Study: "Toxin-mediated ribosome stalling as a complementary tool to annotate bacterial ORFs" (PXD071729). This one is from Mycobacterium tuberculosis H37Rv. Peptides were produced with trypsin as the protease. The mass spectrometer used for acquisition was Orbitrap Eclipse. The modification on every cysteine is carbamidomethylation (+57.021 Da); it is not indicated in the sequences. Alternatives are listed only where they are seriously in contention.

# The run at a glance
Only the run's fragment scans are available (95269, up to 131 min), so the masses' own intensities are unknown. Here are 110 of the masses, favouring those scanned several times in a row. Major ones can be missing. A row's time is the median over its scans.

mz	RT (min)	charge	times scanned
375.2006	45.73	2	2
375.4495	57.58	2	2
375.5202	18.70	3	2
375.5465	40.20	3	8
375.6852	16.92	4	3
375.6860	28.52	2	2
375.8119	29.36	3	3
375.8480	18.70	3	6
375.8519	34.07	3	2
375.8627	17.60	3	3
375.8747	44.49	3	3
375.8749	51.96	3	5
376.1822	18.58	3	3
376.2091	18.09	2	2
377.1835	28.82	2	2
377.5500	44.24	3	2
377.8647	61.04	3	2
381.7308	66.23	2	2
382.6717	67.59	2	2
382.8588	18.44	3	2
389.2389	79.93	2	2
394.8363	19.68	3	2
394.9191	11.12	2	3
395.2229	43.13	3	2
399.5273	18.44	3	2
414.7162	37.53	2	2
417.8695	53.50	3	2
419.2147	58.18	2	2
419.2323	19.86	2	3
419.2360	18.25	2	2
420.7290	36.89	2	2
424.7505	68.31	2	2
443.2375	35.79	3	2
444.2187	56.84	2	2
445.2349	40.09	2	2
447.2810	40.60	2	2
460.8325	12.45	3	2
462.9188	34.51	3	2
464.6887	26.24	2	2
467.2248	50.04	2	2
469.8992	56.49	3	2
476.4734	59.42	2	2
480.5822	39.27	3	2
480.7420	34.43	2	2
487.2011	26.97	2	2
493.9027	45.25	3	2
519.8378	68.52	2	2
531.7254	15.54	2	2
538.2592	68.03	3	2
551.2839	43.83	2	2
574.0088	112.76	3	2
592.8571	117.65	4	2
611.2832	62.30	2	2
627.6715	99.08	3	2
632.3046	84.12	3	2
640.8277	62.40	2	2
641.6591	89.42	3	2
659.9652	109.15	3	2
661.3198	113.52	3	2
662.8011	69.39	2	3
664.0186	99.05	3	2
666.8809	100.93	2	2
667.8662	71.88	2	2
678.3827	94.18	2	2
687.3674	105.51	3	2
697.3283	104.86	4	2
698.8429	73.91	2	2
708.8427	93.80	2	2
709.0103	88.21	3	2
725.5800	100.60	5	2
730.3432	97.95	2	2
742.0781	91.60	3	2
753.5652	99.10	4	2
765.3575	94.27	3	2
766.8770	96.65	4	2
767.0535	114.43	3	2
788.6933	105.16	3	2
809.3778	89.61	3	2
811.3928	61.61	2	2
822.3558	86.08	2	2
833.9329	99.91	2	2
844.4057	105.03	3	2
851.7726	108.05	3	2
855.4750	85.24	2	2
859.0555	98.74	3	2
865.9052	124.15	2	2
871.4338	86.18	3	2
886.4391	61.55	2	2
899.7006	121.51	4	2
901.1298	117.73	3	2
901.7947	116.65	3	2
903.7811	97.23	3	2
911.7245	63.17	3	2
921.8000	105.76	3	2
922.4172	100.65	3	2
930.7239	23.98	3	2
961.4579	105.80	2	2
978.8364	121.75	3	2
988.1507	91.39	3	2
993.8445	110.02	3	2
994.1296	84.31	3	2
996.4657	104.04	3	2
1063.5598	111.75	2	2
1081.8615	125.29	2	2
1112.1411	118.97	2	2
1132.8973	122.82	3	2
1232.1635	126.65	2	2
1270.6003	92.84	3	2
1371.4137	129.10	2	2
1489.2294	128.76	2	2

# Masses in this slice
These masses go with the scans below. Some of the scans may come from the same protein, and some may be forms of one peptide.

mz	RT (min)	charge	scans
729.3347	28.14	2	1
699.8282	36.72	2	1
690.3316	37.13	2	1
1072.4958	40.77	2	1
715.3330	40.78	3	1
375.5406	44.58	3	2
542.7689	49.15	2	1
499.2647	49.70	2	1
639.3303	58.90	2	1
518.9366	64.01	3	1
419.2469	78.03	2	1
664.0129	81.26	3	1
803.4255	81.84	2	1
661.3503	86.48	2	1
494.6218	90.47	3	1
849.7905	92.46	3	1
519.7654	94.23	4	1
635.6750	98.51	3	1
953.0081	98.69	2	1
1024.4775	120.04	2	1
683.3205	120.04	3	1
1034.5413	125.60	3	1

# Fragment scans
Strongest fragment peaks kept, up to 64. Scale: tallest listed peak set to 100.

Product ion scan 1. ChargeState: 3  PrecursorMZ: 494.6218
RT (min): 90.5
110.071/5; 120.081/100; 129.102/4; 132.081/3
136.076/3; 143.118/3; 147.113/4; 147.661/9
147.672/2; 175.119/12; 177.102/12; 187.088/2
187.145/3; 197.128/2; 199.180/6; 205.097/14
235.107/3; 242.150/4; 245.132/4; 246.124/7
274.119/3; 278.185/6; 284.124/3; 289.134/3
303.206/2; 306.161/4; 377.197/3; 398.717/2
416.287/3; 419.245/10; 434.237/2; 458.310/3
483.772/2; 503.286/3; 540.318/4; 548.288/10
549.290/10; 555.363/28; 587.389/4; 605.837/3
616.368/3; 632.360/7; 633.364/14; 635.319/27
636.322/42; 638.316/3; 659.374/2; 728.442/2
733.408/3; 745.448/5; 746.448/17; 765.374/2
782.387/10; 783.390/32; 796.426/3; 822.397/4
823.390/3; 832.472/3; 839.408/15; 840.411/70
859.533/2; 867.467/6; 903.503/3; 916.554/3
Peak labels: none made
Shortlist: not identified
Several fragments fit a peptide of similar m/z: FGFSEIMR/2 at m/z 493.74, with y1 = 175.119, b2 = 205.097, y2 = 306.161, y3 = 419.245, y4 = 548.288, y5 = 635.319, y6 = 782.387, y7 = 839.408

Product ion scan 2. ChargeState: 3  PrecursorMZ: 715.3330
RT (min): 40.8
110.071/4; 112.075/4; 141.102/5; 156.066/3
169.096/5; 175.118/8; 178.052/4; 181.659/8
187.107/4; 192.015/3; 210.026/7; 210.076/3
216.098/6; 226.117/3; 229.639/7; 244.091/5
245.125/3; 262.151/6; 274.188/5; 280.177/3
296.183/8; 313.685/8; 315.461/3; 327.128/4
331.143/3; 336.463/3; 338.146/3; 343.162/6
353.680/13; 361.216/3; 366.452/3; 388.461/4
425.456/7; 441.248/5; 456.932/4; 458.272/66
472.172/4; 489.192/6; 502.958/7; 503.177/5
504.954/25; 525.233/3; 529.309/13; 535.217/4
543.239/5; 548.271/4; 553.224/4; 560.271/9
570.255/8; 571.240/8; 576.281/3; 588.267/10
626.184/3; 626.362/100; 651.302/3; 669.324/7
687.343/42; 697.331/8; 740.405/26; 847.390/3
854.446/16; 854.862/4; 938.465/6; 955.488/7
Peak labels: y1 +R = 175.118, y2 +S = 262.151, y3 +V = 361.216, y4 +P = 458.272, y4++ = 229.639, y5 +A = 529.309, y6 +P = 626.362, y6++ = 313.685, y7 +N = 740.405, y8 +N = 854.446, y9 +T = 955.488, b2 +VS = 187.107, b6 = 588.267, y2-NH3 = 245.125, y4-NH3 = 441.248, y9-NH3 = 938.465, b2-H2O = 169.096, b3-H2O = 226.117, b6-H2O = 570.255, b6-NH3 = 571.240, b7-H2O = 669.324, a6 = 560.271, TN internal = 216.098, NE internal = 244.091, NEV internal = 343.162
Shortlist: {"VSGTNEVSDGNETNNPAPVSR": "99%"}

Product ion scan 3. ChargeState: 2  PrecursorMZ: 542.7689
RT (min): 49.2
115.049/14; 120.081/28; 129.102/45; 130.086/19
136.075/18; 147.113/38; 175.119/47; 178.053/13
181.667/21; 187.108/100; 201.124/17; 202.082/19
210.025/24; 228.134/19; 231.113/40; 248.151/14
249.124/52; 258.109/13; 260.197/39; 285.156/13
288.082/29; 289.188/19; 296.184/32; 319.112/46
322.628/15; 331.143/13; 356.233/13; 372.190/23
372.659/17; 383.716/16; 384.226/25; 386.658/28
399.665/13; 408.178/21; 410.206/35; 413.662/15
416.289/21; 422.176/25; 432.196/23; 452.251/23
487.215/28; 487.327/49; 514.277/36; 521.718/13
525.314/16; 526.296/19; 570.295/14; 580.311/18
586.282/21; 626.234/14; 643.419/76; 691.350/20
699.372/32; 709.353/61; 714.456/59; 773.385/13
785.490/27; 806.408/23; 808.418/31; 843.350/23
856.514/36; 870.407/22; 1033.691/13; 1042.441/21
Peak labels: y1 +K = 147.113, y3 +AA = 289.188, y4 +Y = 452.251, y5 +Q = 580.311, y6 +E = 709.353, y7 +V = 808.418, y1-H2O = 129.102, y1-NH3 = 130.086, y2-NH3 = 201.124, y6-H2O = 691.350, b4-H2O = 487.215, a2 = 249.124, imm(F) = 120.081, imm(Y) = 136.075
Shortlist: {"EFVEQYAAK": "99%"}
Probably co-isolated: SNM[Oxidation]GHTQAAAGVAGVIK/3 at m/z 543.28, with b2 = 202.082, y2 = 260.197, y4 = 416.289, y5 = 487.327, y7 = 643.419, y8 = 714.456, y9 = 785.490, b11 = 1042.441

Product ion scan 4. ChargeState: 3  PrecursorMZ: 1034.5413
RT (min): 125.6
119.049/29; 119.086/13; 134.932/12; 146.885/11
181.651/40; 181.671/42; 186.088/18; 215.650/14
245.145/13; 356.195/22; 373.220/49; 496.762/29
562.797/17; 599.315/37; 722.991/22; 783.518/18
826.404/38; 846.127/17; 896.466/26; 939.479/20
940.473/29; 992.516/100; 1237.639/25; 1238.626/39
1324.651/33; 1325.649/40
Peak labels: y3 +PTR = 373.220, y5 +PE = 599.315, y9 = 992.516, y9++ = 496.762, y13 = 1324.651, b2 +GQ = 186.088, b12 = 1237.639, y3-NH3 = 356.195, y13 M+1 = 1325.649
Shortlist: {"GQPTDQELAALIAVLGSISGSTPPAQPEPTR": "60%"}

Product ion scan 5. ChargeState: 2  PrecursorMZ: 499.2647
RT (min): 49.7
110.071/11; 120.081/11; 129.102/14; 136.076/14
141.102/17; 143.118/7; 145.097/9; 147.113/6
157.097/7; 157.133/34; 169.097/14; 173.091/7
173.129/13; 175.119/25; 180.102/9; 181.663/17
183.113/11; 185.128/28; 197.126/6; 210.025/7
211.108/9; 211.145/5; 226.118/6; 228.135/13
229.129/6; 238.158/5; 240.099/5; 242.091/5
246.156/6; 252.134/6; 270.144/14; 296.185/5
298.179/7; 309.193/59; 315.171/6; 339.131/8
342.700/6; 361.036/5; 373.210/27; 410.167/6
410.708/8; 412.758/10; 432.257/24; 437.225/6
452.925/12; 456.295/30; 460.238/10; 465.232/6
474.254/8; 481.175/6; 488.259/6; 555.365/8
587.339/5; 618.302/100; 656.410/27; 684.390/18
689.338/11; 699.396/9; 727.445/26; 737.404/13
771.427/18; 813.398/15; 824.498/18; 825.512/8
Peak labels: none made
Shortlist: unidentified
Several fragments fit a peptide of similar m/z: TAPATVPLAR/2 at m/z 498.80, with b2 = 173.091, y1 = 175.119, y2 = 246.156, b3 = 270.144, y4 = 456.295, y5 = 555.365, y6 = 656.410, y7 = 727.445, y8 = 824.498

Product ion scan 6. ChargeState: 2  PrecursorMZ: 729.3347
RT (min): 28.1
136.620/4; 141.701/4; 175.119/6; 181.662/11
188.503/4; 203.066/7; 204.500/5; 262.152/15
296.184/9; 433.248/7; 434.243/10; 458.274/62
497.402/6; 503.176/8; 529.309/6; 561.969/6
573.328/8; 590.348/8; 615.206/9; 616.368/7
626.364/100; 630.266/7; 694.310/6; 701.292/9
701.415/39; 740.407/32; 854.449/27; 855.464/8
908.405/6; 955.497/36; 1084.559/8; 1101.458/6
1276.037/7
Relative to scan 2, the neutral mass is about 686.32 Da lighter. Recurring here: that scan's y1, y2, y4, y5, y6, y7, y8 and y9.
Peak labels: y1 +R = 175.119, y2 +S = 262.152, y4 +PV = 458.274, y5 +A = 529.309, y6 +P = 626.364, y7 +N = 740.407, y8 +N = 854.449, y9 +T = 955.497, b2 +SD = 203.066, b5 +GNE = 503.176
Shortlist: {"SDGNETNNPAPVSR": "99%"}

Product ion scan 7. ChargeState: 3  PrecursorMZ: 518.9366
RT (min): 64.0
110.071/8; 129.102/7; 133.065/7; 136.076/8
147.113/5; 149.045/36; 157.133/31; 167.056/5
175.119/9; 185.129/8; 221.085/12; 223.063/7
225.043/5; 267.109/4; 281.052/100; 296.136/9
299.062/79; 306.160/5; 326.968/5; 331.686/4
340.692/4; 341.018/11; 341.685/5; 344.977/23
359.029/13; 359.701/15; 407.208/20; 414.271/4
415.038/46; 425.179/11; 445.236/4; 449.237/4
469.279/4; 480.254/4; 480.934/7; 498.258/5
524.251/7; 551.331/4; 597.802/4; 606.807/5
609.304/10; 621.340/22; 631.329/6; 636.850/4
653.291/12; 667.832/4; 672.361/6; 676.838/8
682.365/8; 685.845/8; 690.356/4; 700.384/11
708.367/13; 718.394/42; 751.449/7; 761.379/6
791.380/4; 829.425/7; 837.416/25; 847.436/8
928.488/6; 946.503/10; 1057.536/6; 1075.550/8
Peak labels: y1 +R = 175.119, y2 +M = 306.160, y3 +T = 407.208, y5 +TL = 621.340, y6 +P = 718.394, y6++ = 359.701, y7 +E = 847.436, y8 +V = 946.503, y9 +E = 1075.550, y10++ +H = 606.807, y12++ +TG = 685.845, b2 +AL = 185.129, b5 +TGH = 480.254, b6 +E = 609.304, b7 +V = 708.367, b8 +E = 837.416, y6-H2O = 700.384, y7-H2O = 829.425, y8-H2O = 928.488, y9-H2O = 1057.536, y10-H2O++ = 597.802, y12-H2O++ = 676.838, b7-H2O = 690.356, a2 = 157.133, TGH internal = 296.136, TGHE internal = 425.179, imm(H) = 110.071
Shortlist: {"ALTGHEVEPTLTMR": "99%"}

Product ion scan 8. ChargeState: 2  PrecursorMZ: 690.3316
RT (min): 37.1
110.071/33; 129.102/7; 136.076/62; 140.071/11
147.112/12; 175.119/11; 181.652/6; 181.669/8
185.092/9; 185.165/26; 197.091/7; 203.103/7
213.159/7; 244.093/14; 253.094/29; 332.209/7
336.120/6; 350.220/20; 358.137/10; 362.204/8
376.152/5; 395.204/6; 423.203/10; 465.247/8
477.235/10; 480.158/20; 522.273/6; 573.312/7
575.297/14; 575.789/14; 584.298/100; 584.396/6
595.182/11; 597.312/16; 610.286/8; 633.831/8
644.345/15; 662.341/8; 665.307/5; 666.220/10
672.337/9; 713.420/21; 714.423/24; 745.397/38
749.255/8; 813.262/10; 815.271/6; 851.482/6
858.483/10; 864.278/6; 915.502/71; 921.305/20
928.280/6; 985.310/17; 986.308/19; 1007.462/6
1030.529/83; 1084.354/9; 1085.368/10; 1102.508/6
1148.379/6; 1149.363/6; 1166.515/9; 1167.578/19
Peak labels: none made
Shortlist: none found
Several fragments fit a peptide of similar m/z: LVHDGLTAQQAAR/2 at m/z 690.37, with y1 = 175.119, b2 = 213.159, b3 = 350.220, b4 = 465.247, y5 = 573.312, y6 = 644.345, y7 = 745.397, y8 = 858.483, y9 = 915.502, y10 = 1030.529

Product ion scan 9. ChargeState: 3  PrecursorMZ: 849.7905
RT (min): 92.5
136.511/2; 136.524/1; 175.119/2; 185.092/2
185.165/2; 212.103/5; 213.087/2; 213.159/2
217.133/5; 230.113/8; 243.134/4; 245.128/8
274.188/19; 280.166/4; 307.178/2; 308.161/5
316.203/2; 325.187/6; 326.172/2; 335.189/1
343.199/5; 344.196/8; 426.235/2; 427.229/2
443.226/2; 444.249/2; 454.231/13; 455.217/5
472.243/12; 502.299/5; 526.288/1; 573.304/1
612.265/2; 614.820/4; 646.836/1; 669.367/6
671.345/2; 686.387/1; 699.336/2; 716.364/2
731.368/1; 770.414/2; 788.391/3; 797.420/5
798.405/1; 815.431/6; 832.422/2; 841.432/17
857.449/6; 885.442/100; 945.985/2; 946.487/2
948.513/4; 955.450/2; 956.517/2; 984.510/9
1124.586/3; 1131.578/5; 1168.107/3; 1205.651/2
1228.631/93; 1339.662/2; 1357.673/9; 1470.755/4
Peak labels: y4 = 444.249, y6 +PQ = 669.367, y6++ = 335.189, y7 +T = 770.414, y8 +S = 857.449, y9 +V = 956.517, y18++ = 945.985, y21++ +PLF = 1124.586, y22++ +S = 1168.107, b2 +VL = 213.159, y4-NH3 = 427.229, b11-H2O = 1205.651, a2 = 185.165, y18++ M+1 = 946.487
Shortlist: {"VLSPLFPRPDTPAEAVSTPQTRPA": "90%"}
Probably co-isolated: QTLEPFVPGGGDLDVR/2 at m/z 850.44, with y1 = 175.119, b2 = 230.113, y2 = 274.188, b3 = 343.199, b4 = 472.243, y4 = 502.299, b6 = 716.364, y7 = 731.368, y8 = 788.391, b7 = 815.431, y9 = 885.442, y10 = 984.510, y11 = 1131.578, y12 = 1228.631, y13 = 1357.673, y14 = 1470.755

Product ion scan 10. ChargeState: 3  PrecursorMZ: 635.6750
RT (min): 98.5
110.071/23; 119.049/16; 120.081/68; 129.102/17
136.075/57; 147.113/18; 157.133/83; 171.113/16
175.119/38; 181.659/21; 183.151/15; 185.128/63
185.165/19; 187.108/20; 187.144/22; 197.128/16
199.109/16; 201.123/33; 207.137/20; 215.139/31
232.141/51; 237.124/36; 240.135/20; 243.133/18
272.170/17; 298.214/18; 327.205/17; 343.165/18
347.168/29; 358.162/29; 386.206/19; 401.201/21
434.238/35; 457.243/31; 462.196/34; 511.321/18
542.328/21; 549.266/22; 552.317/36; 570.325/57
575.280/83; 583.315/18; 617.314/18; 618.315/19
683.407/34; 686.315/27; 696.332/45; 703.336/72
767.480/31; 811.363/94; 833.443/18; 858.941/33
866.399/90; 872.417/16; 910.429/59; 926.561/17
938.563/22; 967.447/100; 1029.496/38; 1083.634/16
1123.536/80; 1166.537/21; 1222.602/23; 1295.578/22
Peak labels: y1 +R = 175.119, y2 +G = 232.141, y3 +D = 347.168, y4 +D = 462.196, y5 +L = 575.280, y6 +Q = 703.336, y7 +Y = 866.399, y8 +T = 967.447, y10 +GV = 1123.536, y11 +V = 1222.602, b2 +IA = 185.128, b5 +GGS = 386.206, b7 +LA = 570.325, b8 +I = 683.407, b11 +VGV = 938.563, y6-NH3 = 686.315, y6-H2O++ = 343.165, b7-H2O = 552.317, a2 = 157.133, a7 = 542.328, SL internal = 201.123, LAI internal = 298.214, imm(Y) = 136.075
Shortlist: {"IAGGSLAIVGVTYQLDDGR": "99%"}

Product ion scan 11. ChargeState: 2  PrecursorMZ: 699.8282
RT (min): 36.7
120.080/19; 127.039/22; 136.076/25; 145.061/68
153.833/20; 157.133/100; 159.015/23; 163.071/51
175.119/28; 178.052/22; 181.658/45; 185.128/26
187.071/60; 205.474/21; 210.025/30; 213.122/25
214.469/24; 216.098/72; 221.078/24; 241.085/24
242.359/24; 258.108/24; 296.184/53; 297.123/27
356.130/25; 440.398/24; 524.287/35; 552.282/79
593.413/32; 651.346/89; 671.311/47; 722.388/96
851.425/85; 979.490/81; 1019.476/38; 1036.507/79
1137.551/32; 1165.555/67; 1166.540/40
Peak labels: y2 +GS = 163.071, b2 +AI = 185.128, b5 +TEH = 552.282, b6 +V = 651.346, b7 +A = 722.388, b8 +E = 851.425, b9 +Q = 979.490, b10 +G = 1036.507, b11 +E = 1165.555, y2-H2O = 145.061, y3-H2O = 216.098, b10-NH3 = 1019.476, a2 = 157.133, a5 = 524.287, a11 = 1137.551, GE internal = 187.071, EQ internal = 258.108
Shortlist: {"AITEHVAEQGEAGS": "99%"}

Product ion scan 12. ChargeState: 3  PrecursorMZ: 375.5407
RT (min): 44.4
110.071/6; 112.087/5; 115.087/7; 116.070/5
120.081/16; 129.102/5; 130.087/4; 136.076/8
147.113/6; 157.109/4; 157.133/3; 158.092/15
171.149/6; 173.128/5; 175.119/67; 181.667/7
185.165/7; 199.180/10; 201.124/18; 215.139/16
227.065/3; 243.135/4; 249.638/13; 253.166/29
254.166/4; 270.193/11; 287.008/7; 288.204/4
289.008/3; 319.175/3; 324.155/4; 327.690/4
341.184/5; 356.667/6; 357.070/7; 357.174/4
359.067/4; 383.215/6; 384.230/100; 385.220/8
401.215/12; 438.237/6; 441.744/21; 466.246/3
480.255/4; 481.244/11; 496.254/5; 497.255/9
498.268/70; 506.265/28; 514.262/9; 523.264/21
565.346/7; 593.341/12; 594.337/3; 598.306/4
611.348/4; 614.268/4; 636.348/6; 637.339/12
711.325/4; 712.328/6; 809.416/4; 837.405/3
Peak labels: y1 +R = 175.119, y3 +PE = 401.215, y4 +P = 498.268, y4++ = 249.638, y5++ +R = 327.690, y6++ +L = 384.230, y7++ +D = 441.744, y8++ +E = 506.265, b2 +LE = 243.135, y1-H2O = 157.109, y1-NH3 = 158.092, y4-H2O = 480.255, y4-NH3 = 481.244, y5-NH3 = 637.339, y5-NH3++ = 319.175, y8-H2O++ = 497.255, a2 = 215.139, LR internal = 270.193, PPE internal = 324.155, DLR internal = 385.220, EDLR internal = 514.262, imm(R-NH3) = 112.087
Shortlist: {"LEDLRPPER": "99%"}

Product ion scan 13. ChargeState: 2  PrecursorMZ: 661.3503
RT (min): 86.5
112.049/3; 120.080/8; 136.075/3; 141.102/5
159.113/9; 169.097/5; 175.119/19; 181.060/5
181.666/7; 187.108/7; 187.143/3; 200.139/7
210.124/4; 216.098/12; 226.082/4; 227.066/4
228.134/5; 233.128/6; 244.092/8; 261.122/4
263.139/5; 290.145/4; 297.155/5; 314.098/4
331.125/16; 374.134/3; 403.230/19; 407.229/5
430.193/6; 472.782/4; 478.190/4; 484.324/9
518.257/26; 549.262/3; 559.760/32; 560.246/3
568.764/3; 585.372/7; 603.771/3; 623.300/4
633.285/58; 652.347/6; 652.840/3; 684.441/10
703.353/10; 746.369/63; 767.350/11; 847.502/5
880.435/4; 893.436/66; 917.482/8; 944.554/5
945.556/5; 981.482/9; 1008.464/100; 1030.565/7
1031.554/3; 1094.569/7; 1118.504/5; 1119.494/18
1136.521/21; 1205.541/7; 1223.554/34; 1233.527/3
Peak labels: y1 +R = 175.119, y5 = 623.300, y7 +GS = 767.350, y8 +L = 880.435, y9 +T = 981.482, y10 +I = 1094.569, b2 +QV = 228.134, y7-CH4SO = 703.353, y9-CH4SO = 917.482, y10-CH4SO = 1030.565, b2-H2O = 210.124, a2 = 200.139, precursor-H2O++ = 652.347, precursor-NH3++ = 652.840, imm(F) = 120.080
Shortlist: {"QVITLGSPFGM[Oxidation]R": "90%"}
Probably co-isolated: VSQDFLDDLDR/2 at m/z 661.82, with b2 = 187.108, y2 = 290.145, y3 = 403.230, b4 = 430.193, y4 = 518.257, y5 = 633.285, y6 = 746.369, y7 = 893.436, y8 = 1008.464, y9 = 1136.521, y10 = 1223.554

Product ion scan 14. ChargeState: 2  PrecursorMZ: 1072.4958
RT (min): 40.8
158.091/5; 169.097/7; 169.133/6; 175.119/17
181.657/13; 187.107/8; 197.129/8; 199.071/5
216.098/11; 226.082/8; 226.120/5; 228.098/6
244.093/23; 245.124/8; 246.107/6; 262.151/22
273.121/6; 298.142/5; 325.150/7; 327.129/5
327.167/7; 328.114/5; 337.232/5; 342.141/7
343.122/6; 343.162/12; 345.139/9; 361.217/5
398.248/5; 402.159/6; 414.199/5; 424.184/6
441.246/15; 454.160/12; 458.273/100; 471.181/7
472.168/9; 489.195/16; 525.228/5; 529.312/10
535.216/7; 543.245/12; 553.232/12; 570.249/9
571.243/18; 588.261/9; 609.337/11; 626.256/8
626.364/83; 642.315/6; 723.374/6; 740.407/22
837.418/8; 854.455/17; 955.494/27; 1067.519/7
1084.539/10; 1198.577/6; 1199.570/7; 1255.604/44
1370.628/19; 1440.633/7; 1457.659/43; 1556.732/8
The same neutral mass as scan 2, at another charge and at about the same time. The peaks in common include that scan's y2, y3, y4, y5, y6, y7, y8 and y9.
Peak labels: y1 +R = 175.119, y2 +S = 262.151, y3 +V = 361.217, y4 +P = 458.273, y5 +A = 529.312, y6 +P = 626.364, y7 +N = 740.407, y8 +N = 854.455, y9 +T = 955.494, y10 +E = 1084.539, y11 +N = 1198.577, y12 +G = 1255.604, y13 +D = 1370.628, y14 +S = 1457.659, y15 +V = 1556.732, b2 +VS = 187.107, b6 = 588.261, y1-NH3 = 158.091, y2-NH3 = 245.124, y4-NH3 = 441.246, y6-NH3 = 609.337, y7-NH3 = 723.374, y8-NH3 = 837.418, y10-NH3 = 1067.519, y14-NH3 = 1440.633, b2-H2O = 169.097, b3-H2O = 226.120, b4-H2O = 327.167, b6-H2O = 570.249, b6-NH3 = 571.243, PV-CO internal = 169.133, PV internal = 197.129, TN internal = 216.098, NE-H2O internal = 226.082, SGT-H2O internal = 228.098, NE internal = 244.093, SGT internal = 246.107, GTN internal = 273.121, NEV-H2O internal = 325.150, TNE-H2O internal = 327.129, NEV internal = 343.162, TNE internal = 345.139, GTNE internal = 402.159
Shortlist: {"VSGTNEVSDGNETNNPAPVSR": "99%"}

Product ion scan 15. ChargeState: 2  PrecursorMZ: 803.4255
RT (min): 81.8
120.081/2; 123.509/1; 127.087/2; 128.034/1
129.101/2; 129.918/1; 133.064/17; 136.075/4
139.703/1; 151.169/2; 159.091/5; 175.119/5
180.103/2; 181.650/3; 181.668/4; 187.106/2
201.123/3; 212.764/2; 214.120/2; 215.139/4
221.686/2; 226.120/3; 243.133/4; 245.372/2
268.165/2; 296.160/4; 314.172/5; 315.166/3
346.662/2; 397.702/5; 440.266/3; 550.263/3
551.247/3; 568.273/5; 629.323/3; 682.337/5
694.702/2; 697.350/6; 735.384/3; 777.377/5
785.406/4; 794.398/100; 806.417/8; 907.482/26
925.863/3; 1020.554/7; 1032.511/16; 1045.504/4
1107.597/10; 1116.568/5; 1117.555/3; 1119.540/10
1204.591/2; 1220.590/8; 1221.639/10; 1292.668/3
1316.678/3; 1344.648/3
Peak labels: y1 +R = 175.119, y4 +PAP = 440.266, y6 +PC = 697.350, y7 +P = 794.398, y7++ = 397.702, y8 +L = 907.482, y9 +L = 1020.554, y10 +S = 1107.597, y11 +N = 1221.639, y12 +A = 1292.668, b2 +EL = 243.133, b3 +A = 314.172, y7-NH3 = 777.377, b3-H2O = 296.160, b6-H2O = 568.273, b7-NH3 = 682.337, b13-H2O = 1316.678, a2 = 215.139, NSL internal = 315.166
Shortlist: {"ELAANSLLPPCPAPR": "99%"}
Probably co-isolated: VTWTSPEPFGAGTTR/2 at m/z 803.90, with b2 = 201.123, y8 = 806.417, y10 = 1032.511, b9 = 1045.504, y11 = 1119.540, y12 = 1220.590

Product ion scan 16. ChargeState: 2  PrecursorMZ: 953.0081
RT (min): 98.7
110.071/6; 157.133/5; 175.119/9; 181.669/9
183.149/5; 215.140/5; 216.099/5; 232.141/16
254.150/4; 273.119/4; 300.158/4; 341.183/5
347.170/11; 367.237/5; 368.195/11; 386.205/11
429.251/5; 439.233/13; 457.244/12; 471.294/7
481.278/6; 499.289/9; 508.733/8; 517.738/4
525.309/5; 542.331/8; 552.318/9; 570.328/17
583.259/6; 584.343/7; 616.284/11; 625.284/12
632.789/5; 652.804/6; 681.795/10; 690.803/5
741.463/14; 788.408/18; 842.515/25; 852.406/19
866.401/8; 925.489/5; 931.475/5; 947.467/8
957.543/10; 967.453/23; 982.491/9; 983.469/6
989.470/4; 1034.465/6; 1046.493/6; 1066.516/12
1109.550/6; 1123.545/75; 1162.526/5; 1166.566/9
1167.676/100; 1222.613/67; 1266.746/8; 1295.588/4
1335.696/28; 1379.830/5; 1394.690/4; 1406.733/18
The same neutral mass as scan 10, at another charge and at about the same time. The peaks in common include that scan's b7, y1, y2, y3, y7, y8, y10 and y11.
Peak labels: y1 +R = 175.119, y2 +G = 232.141, y3 +D = 347.170, y7 = 866.401, y8 +T = 967.453, y9 +V = 1066.516, y10 +G = 1123.545, y11 +V = 1222.613, y12 +I = 1335.696, y13 +A = 1406.733, b5 = 386.205, b6 +L = 499.289, b7 +A = 570.328, b5-H2O = 368.195, b6-H2O = 481.278, b7-H2O = 552.318, a2 = 157.133, a6 = 471.294, a7 = 542.331, AGGS internal = 273.119
Shortlist: {"IAGGSLAIVGVTYQLDDGR": "99%"}
Probably co-isolated: TNPDAAAHQQQSMVLVPIDTPGVTIVR/3 at m/z 953.50, with b2 = 216.099, y7 = 741.463, y8 = 842.515, y9 = 957.543, b10 = 1034.465, b11 = 1162.526, y11 = 1167.676, y12 = 1266.746, y13 = 1379.830

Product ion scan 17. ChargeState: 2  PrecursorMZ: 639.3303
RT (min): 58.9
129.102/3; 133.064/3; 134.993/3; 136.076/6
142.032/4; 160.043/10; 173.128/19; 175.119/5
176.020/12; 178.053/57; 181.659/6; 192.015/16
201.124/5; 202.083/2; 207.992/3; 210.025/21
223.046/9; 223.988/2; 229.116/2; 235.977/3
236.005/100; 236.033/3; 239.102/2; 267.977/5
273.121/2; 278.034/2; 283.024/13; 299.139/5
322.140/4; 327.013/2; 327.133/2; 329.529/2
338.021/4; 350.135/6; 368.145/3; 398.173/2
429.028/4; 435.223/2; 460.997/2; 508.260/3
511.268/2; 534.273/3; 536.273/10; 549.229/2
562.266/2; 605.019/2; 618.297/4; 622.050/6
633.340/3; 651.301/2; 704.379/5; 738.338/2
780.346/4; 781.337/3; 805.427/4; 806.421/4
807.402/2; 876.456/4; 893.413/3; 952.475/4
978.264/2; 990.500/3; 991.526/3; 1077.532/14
Peak labels: y1 +R = 175.119, y4 +MID = 534.273, y5 +V = 633.340, y6 +A = 704.379, y7 +T = 805.427, y8 +A = 876.456, y9 +N = 990.500, y10 +S = 1077.532, b2 +TV = 201.124, y2-NH3 = 273.121, a2 = 173.128
Shortlist: {"TVSNATAVMIDR": "90%"}

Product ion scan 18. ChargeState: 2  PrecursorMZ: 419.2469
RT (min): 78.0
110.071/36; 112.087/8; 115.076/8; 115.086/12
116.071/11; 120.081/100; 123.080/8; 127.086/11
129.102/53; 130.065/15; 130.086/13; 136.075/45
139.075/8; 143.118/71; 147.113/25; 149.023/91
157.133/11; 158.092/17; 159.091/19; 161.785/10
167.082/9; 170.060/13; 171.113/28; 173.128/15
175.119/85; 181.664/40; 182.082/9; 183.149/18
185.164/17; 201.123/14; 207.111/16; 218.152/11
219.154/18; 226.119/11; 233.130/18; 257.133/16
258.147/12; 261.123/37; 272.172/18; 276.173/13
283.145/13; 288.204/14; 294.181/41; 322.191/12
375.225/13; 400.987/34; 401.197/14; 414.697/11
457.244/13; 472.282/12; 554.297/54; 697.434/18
Peak labels: y1 +K = 147.113, y2 +F = 294.181, y3 +Y = 457.244, y4 +P = 554.297, b2 +AV = 171.113, y1-H2O = 129.102, y1-NH3 = 130.086, y2-H2O = 276.173, a2 = 143.118, imm(F) = 120.081, imm(Y) = 136.075
Shortlist: {"AVIPYFK": "98%"}

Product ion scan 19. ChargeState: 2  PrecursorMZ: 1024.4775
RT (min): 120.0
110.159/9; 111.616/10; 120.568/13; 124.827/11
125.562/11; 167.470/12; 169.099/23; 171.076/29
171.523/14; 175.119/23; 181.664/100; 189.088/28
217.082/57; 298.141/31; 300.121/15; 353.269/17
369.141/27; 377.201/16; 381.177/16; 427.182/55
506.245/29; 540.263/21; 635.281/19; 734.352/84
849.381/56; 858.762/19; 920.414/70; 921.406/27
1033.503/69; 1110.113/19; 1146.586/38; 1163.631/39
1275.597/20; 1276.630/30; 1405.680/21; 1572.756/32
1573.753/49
Peak labels: y1 +R = 175.119, y3 +AM = 377.201, y4 +E = 506.245, y5 +E = 635.281, y6 +V = 734.352, y7 +D = 849.381, y8 +A = 920.414, y9 +L = 1033.503, y10 +L = 1146.586, y14 = 1572.756, b2 +SE = 217.082, b3-H2O = 300.121, a2 = 189.088, AP internal = 169.099, PAE internal = 298.141, PAEE internal = 427.182, y14 M+1 = 1573.753
Shortlist: {"SETSAPAEELLADVEEAMR": "99%"}

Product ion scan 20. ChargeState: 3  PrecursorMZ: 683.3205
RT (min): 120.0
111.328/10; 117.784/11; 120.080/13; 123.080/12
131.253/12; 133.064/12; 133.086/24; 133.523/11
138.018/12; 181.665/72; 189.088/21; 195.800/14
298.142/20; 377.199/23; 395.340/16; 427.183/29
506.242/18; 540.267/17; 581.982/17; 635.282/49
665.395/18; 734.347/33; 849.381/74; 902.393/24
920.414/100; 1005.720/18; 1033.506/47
The same neutral mass as scan 19, in a different charge state and at about the same time. Shared peaks include scan 19's y3, y4, y5, y6, y7, y8 and y9.
Peak labels: y3 +AMR = 377.199, y4 +E = 506.242, y5 +E = 635.282, y6 +V = 734.347, y7 +D = 849.381, y8 +A = 920.414, y9 +L = 1033.506, y8-H2O = 902.393, a2 = 189.088, PAE internal = 298.142, PAEE internal = 427.183, PAEEL internal = 540.267
Shortlist: {"SETSAPAEELLADVEEAMR": "90%"}

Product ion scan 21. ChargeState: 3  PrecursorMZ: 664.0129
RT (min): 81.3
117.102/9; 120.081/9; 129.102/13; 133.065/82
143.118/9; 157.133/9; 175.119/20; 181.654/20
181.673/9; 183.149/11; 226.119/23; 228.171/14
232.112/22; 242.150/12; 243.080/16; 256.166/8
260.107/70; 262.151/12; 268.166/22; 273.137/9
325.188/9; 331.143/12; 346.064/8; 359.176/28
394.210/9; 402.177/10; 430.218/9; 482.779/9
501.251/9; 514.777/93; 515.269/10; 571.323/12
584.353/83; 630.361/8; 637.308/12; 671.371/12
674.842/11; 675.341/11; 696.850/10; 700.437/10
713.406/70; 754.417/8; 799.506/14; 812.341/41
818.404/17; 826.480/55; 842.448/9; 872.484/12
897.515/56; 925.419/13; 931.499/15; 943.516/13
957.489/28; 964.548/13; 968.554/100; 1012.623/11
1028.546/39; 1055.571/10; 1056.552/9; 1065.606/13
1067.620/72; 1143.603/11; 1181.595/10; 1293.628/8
Peak labels: y1 +R = 175.119, y2 +S = 262.151, y7 = 812.341, y8 +I = 925.419, y12 = 1293.628, b3 +AGL = 242.150, b12 = 1065.606, imm(F) = 120.081
Shortlist: {"AGLAAGQKPTAVIFGCADSR": "90%"}
Probably co-isolated: VCVAALEPAAGLR/2 at m/z 663.86, with b2 = 260.107, b3 = 359.176, b5 = 501.251, y6 = 584.353, y8 = 826.480, y9 = 897.515, y10 = 968.554, y11 = 1067.620

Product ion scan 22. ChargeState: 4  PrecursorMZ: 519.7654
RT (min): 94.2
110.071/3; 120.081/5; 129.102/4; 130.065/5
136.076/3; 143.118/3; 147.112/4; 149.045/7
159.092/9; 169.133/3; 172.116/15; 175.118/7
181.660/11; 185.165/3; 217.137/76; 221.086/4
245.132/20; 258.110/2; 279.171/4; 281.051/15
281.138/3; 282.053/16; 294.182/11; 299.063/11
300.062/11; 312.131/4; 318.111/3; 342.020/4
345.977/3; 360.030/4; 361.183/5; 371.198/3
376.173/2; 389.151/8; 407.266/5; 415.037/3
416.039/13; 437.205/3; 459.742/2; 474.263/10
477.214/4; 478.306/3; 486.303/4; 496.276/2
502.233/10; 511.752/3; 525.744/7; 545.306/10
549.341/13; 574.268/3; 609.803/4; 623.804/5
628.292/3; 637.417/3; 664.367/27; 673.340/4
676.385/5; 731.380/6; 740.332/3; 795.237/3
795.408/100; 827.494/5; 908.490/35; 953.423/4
Peak labels: y1 +R = 175.118, y3 +AD = 361.183, y4 +I = 474.263, y5 +A = 545.306, y6 +W = 731.380, b3 +SSH = 312.131, b9 = 953.423, b9++ = 477.214, b10++ +P = 525.744, b11++ +P = 574.268, b12++ +V = 623.804, b13++ +V = 673.340, imm(H) = 110.071, imm(Y) = 136.076, imm(W) = 159.092
Shortlist: {"SSHIGYGHNPPVVWAIADR": "90%"}
Probably co-isolated: MLMDAAIFK/2 at m/z 520.27, with y1 = 147.112, b2 = 245.132, y2 = 294.182, b3 = 376.173, y3 = 407.266, y4 = 478.306, y5 = 549.341, y6 = 664.367, y7 = 795.408, y8 = 908.490

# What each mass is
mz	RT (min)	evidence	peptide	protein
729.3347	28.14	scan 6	SDGNETNNPAPVSR	accE5
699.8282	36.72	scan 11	AITEHVAEQGEAGS	Possible monooxygenase (I6X7W8)
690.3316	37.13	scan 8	unknown	-
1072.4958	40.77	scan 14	VSGTNEVSDGNETNNPAPVSR	accE5
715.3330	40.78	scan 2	VSGTNEVSDGNETNNPAPVSR	accE5
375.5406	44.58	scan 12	LEDLRPPER	pstP
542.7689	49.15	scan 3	EFVEQYAAK	Possible monooxygenase (I6X7W8)
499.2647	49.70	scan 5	unknown	-
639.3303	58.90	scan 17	TVSNATAVMIDR	Rv2417c
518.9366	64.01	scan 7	ALTGHEVEPTLTMR	pstP
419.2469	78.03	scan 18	AVIPYFK	Possible monooxygenase (I6X7W8)
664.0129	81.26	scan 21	AGLAAGQKPTAVIFGCADSR	mtcA2
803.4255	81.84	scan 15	ELAANSLLPPCPAPR	pstP
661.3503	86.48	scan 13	QVITLGSPFGM[Oxidation]R	Alpha/beta hydrolase (O05294)
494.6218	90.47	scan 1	unknown	-
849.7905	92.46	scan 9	VLSPLFPRPDTPAEAVSTPQTRPA	Alpha/beta hydrolase (O05294)
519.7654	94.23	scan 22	SSHIGYGHNPPVVWAIADR	Alpha/beta hydrolase (O05294)
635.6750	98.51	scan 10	IAGGSLAIVGVTYQLDDGR	mtcA2
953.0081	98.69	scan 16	IAGGSLAIVGVTYQLDDGR	mtcA2
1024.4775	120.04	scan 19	SETSAPAEELLADVEEAMR	Conserved protein (O53157)
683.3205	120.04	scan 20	SETSAPAEELLADVEEAMR	Conserved protein (O53157)
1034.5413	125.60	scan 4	GQPTDQELAALIAVLGSISGSTPPAQPEPTR (uncertain)	accE5, if the peptide is right

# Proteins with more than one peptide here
- Scans 2, 6 and 14: 2 peptides of Biotin-dependent acetyl-/propionyl-coenzyme A carboxylase epsilon subunit (accE5, P96886). These scans cover residues 49-83 of its 177 residues. Scan 4 may belong here too.
- Scans 3, 11 and 18: 3 peptides of Possible monooxygenase (Rv3618, I6X7W8). These scans cover residues 286-294, 345-351 and 382-395 of its 395 residues.
- Scans 7, 12 and 15: 3 peptides of Serine/threonine protein phosphatase PstP (pstP, P9WHW5). These scans cover residues 165-178, 385-393 and 414-428 of its 514 residues.
- Scans 9, 13 and 22: 3 peptides of Alpha/beta hydrolase (Rv1192, O05294). These scans cover residues 139-150, 218-236 and 252-275 of its 275 residues.
- Scans 10, 16 and 21: 2 peptides of Carbonic anhydrase 2 (mtcA2, P9WPJ9). These scans cover residues 36-55 and 175-193 of its 207 residues.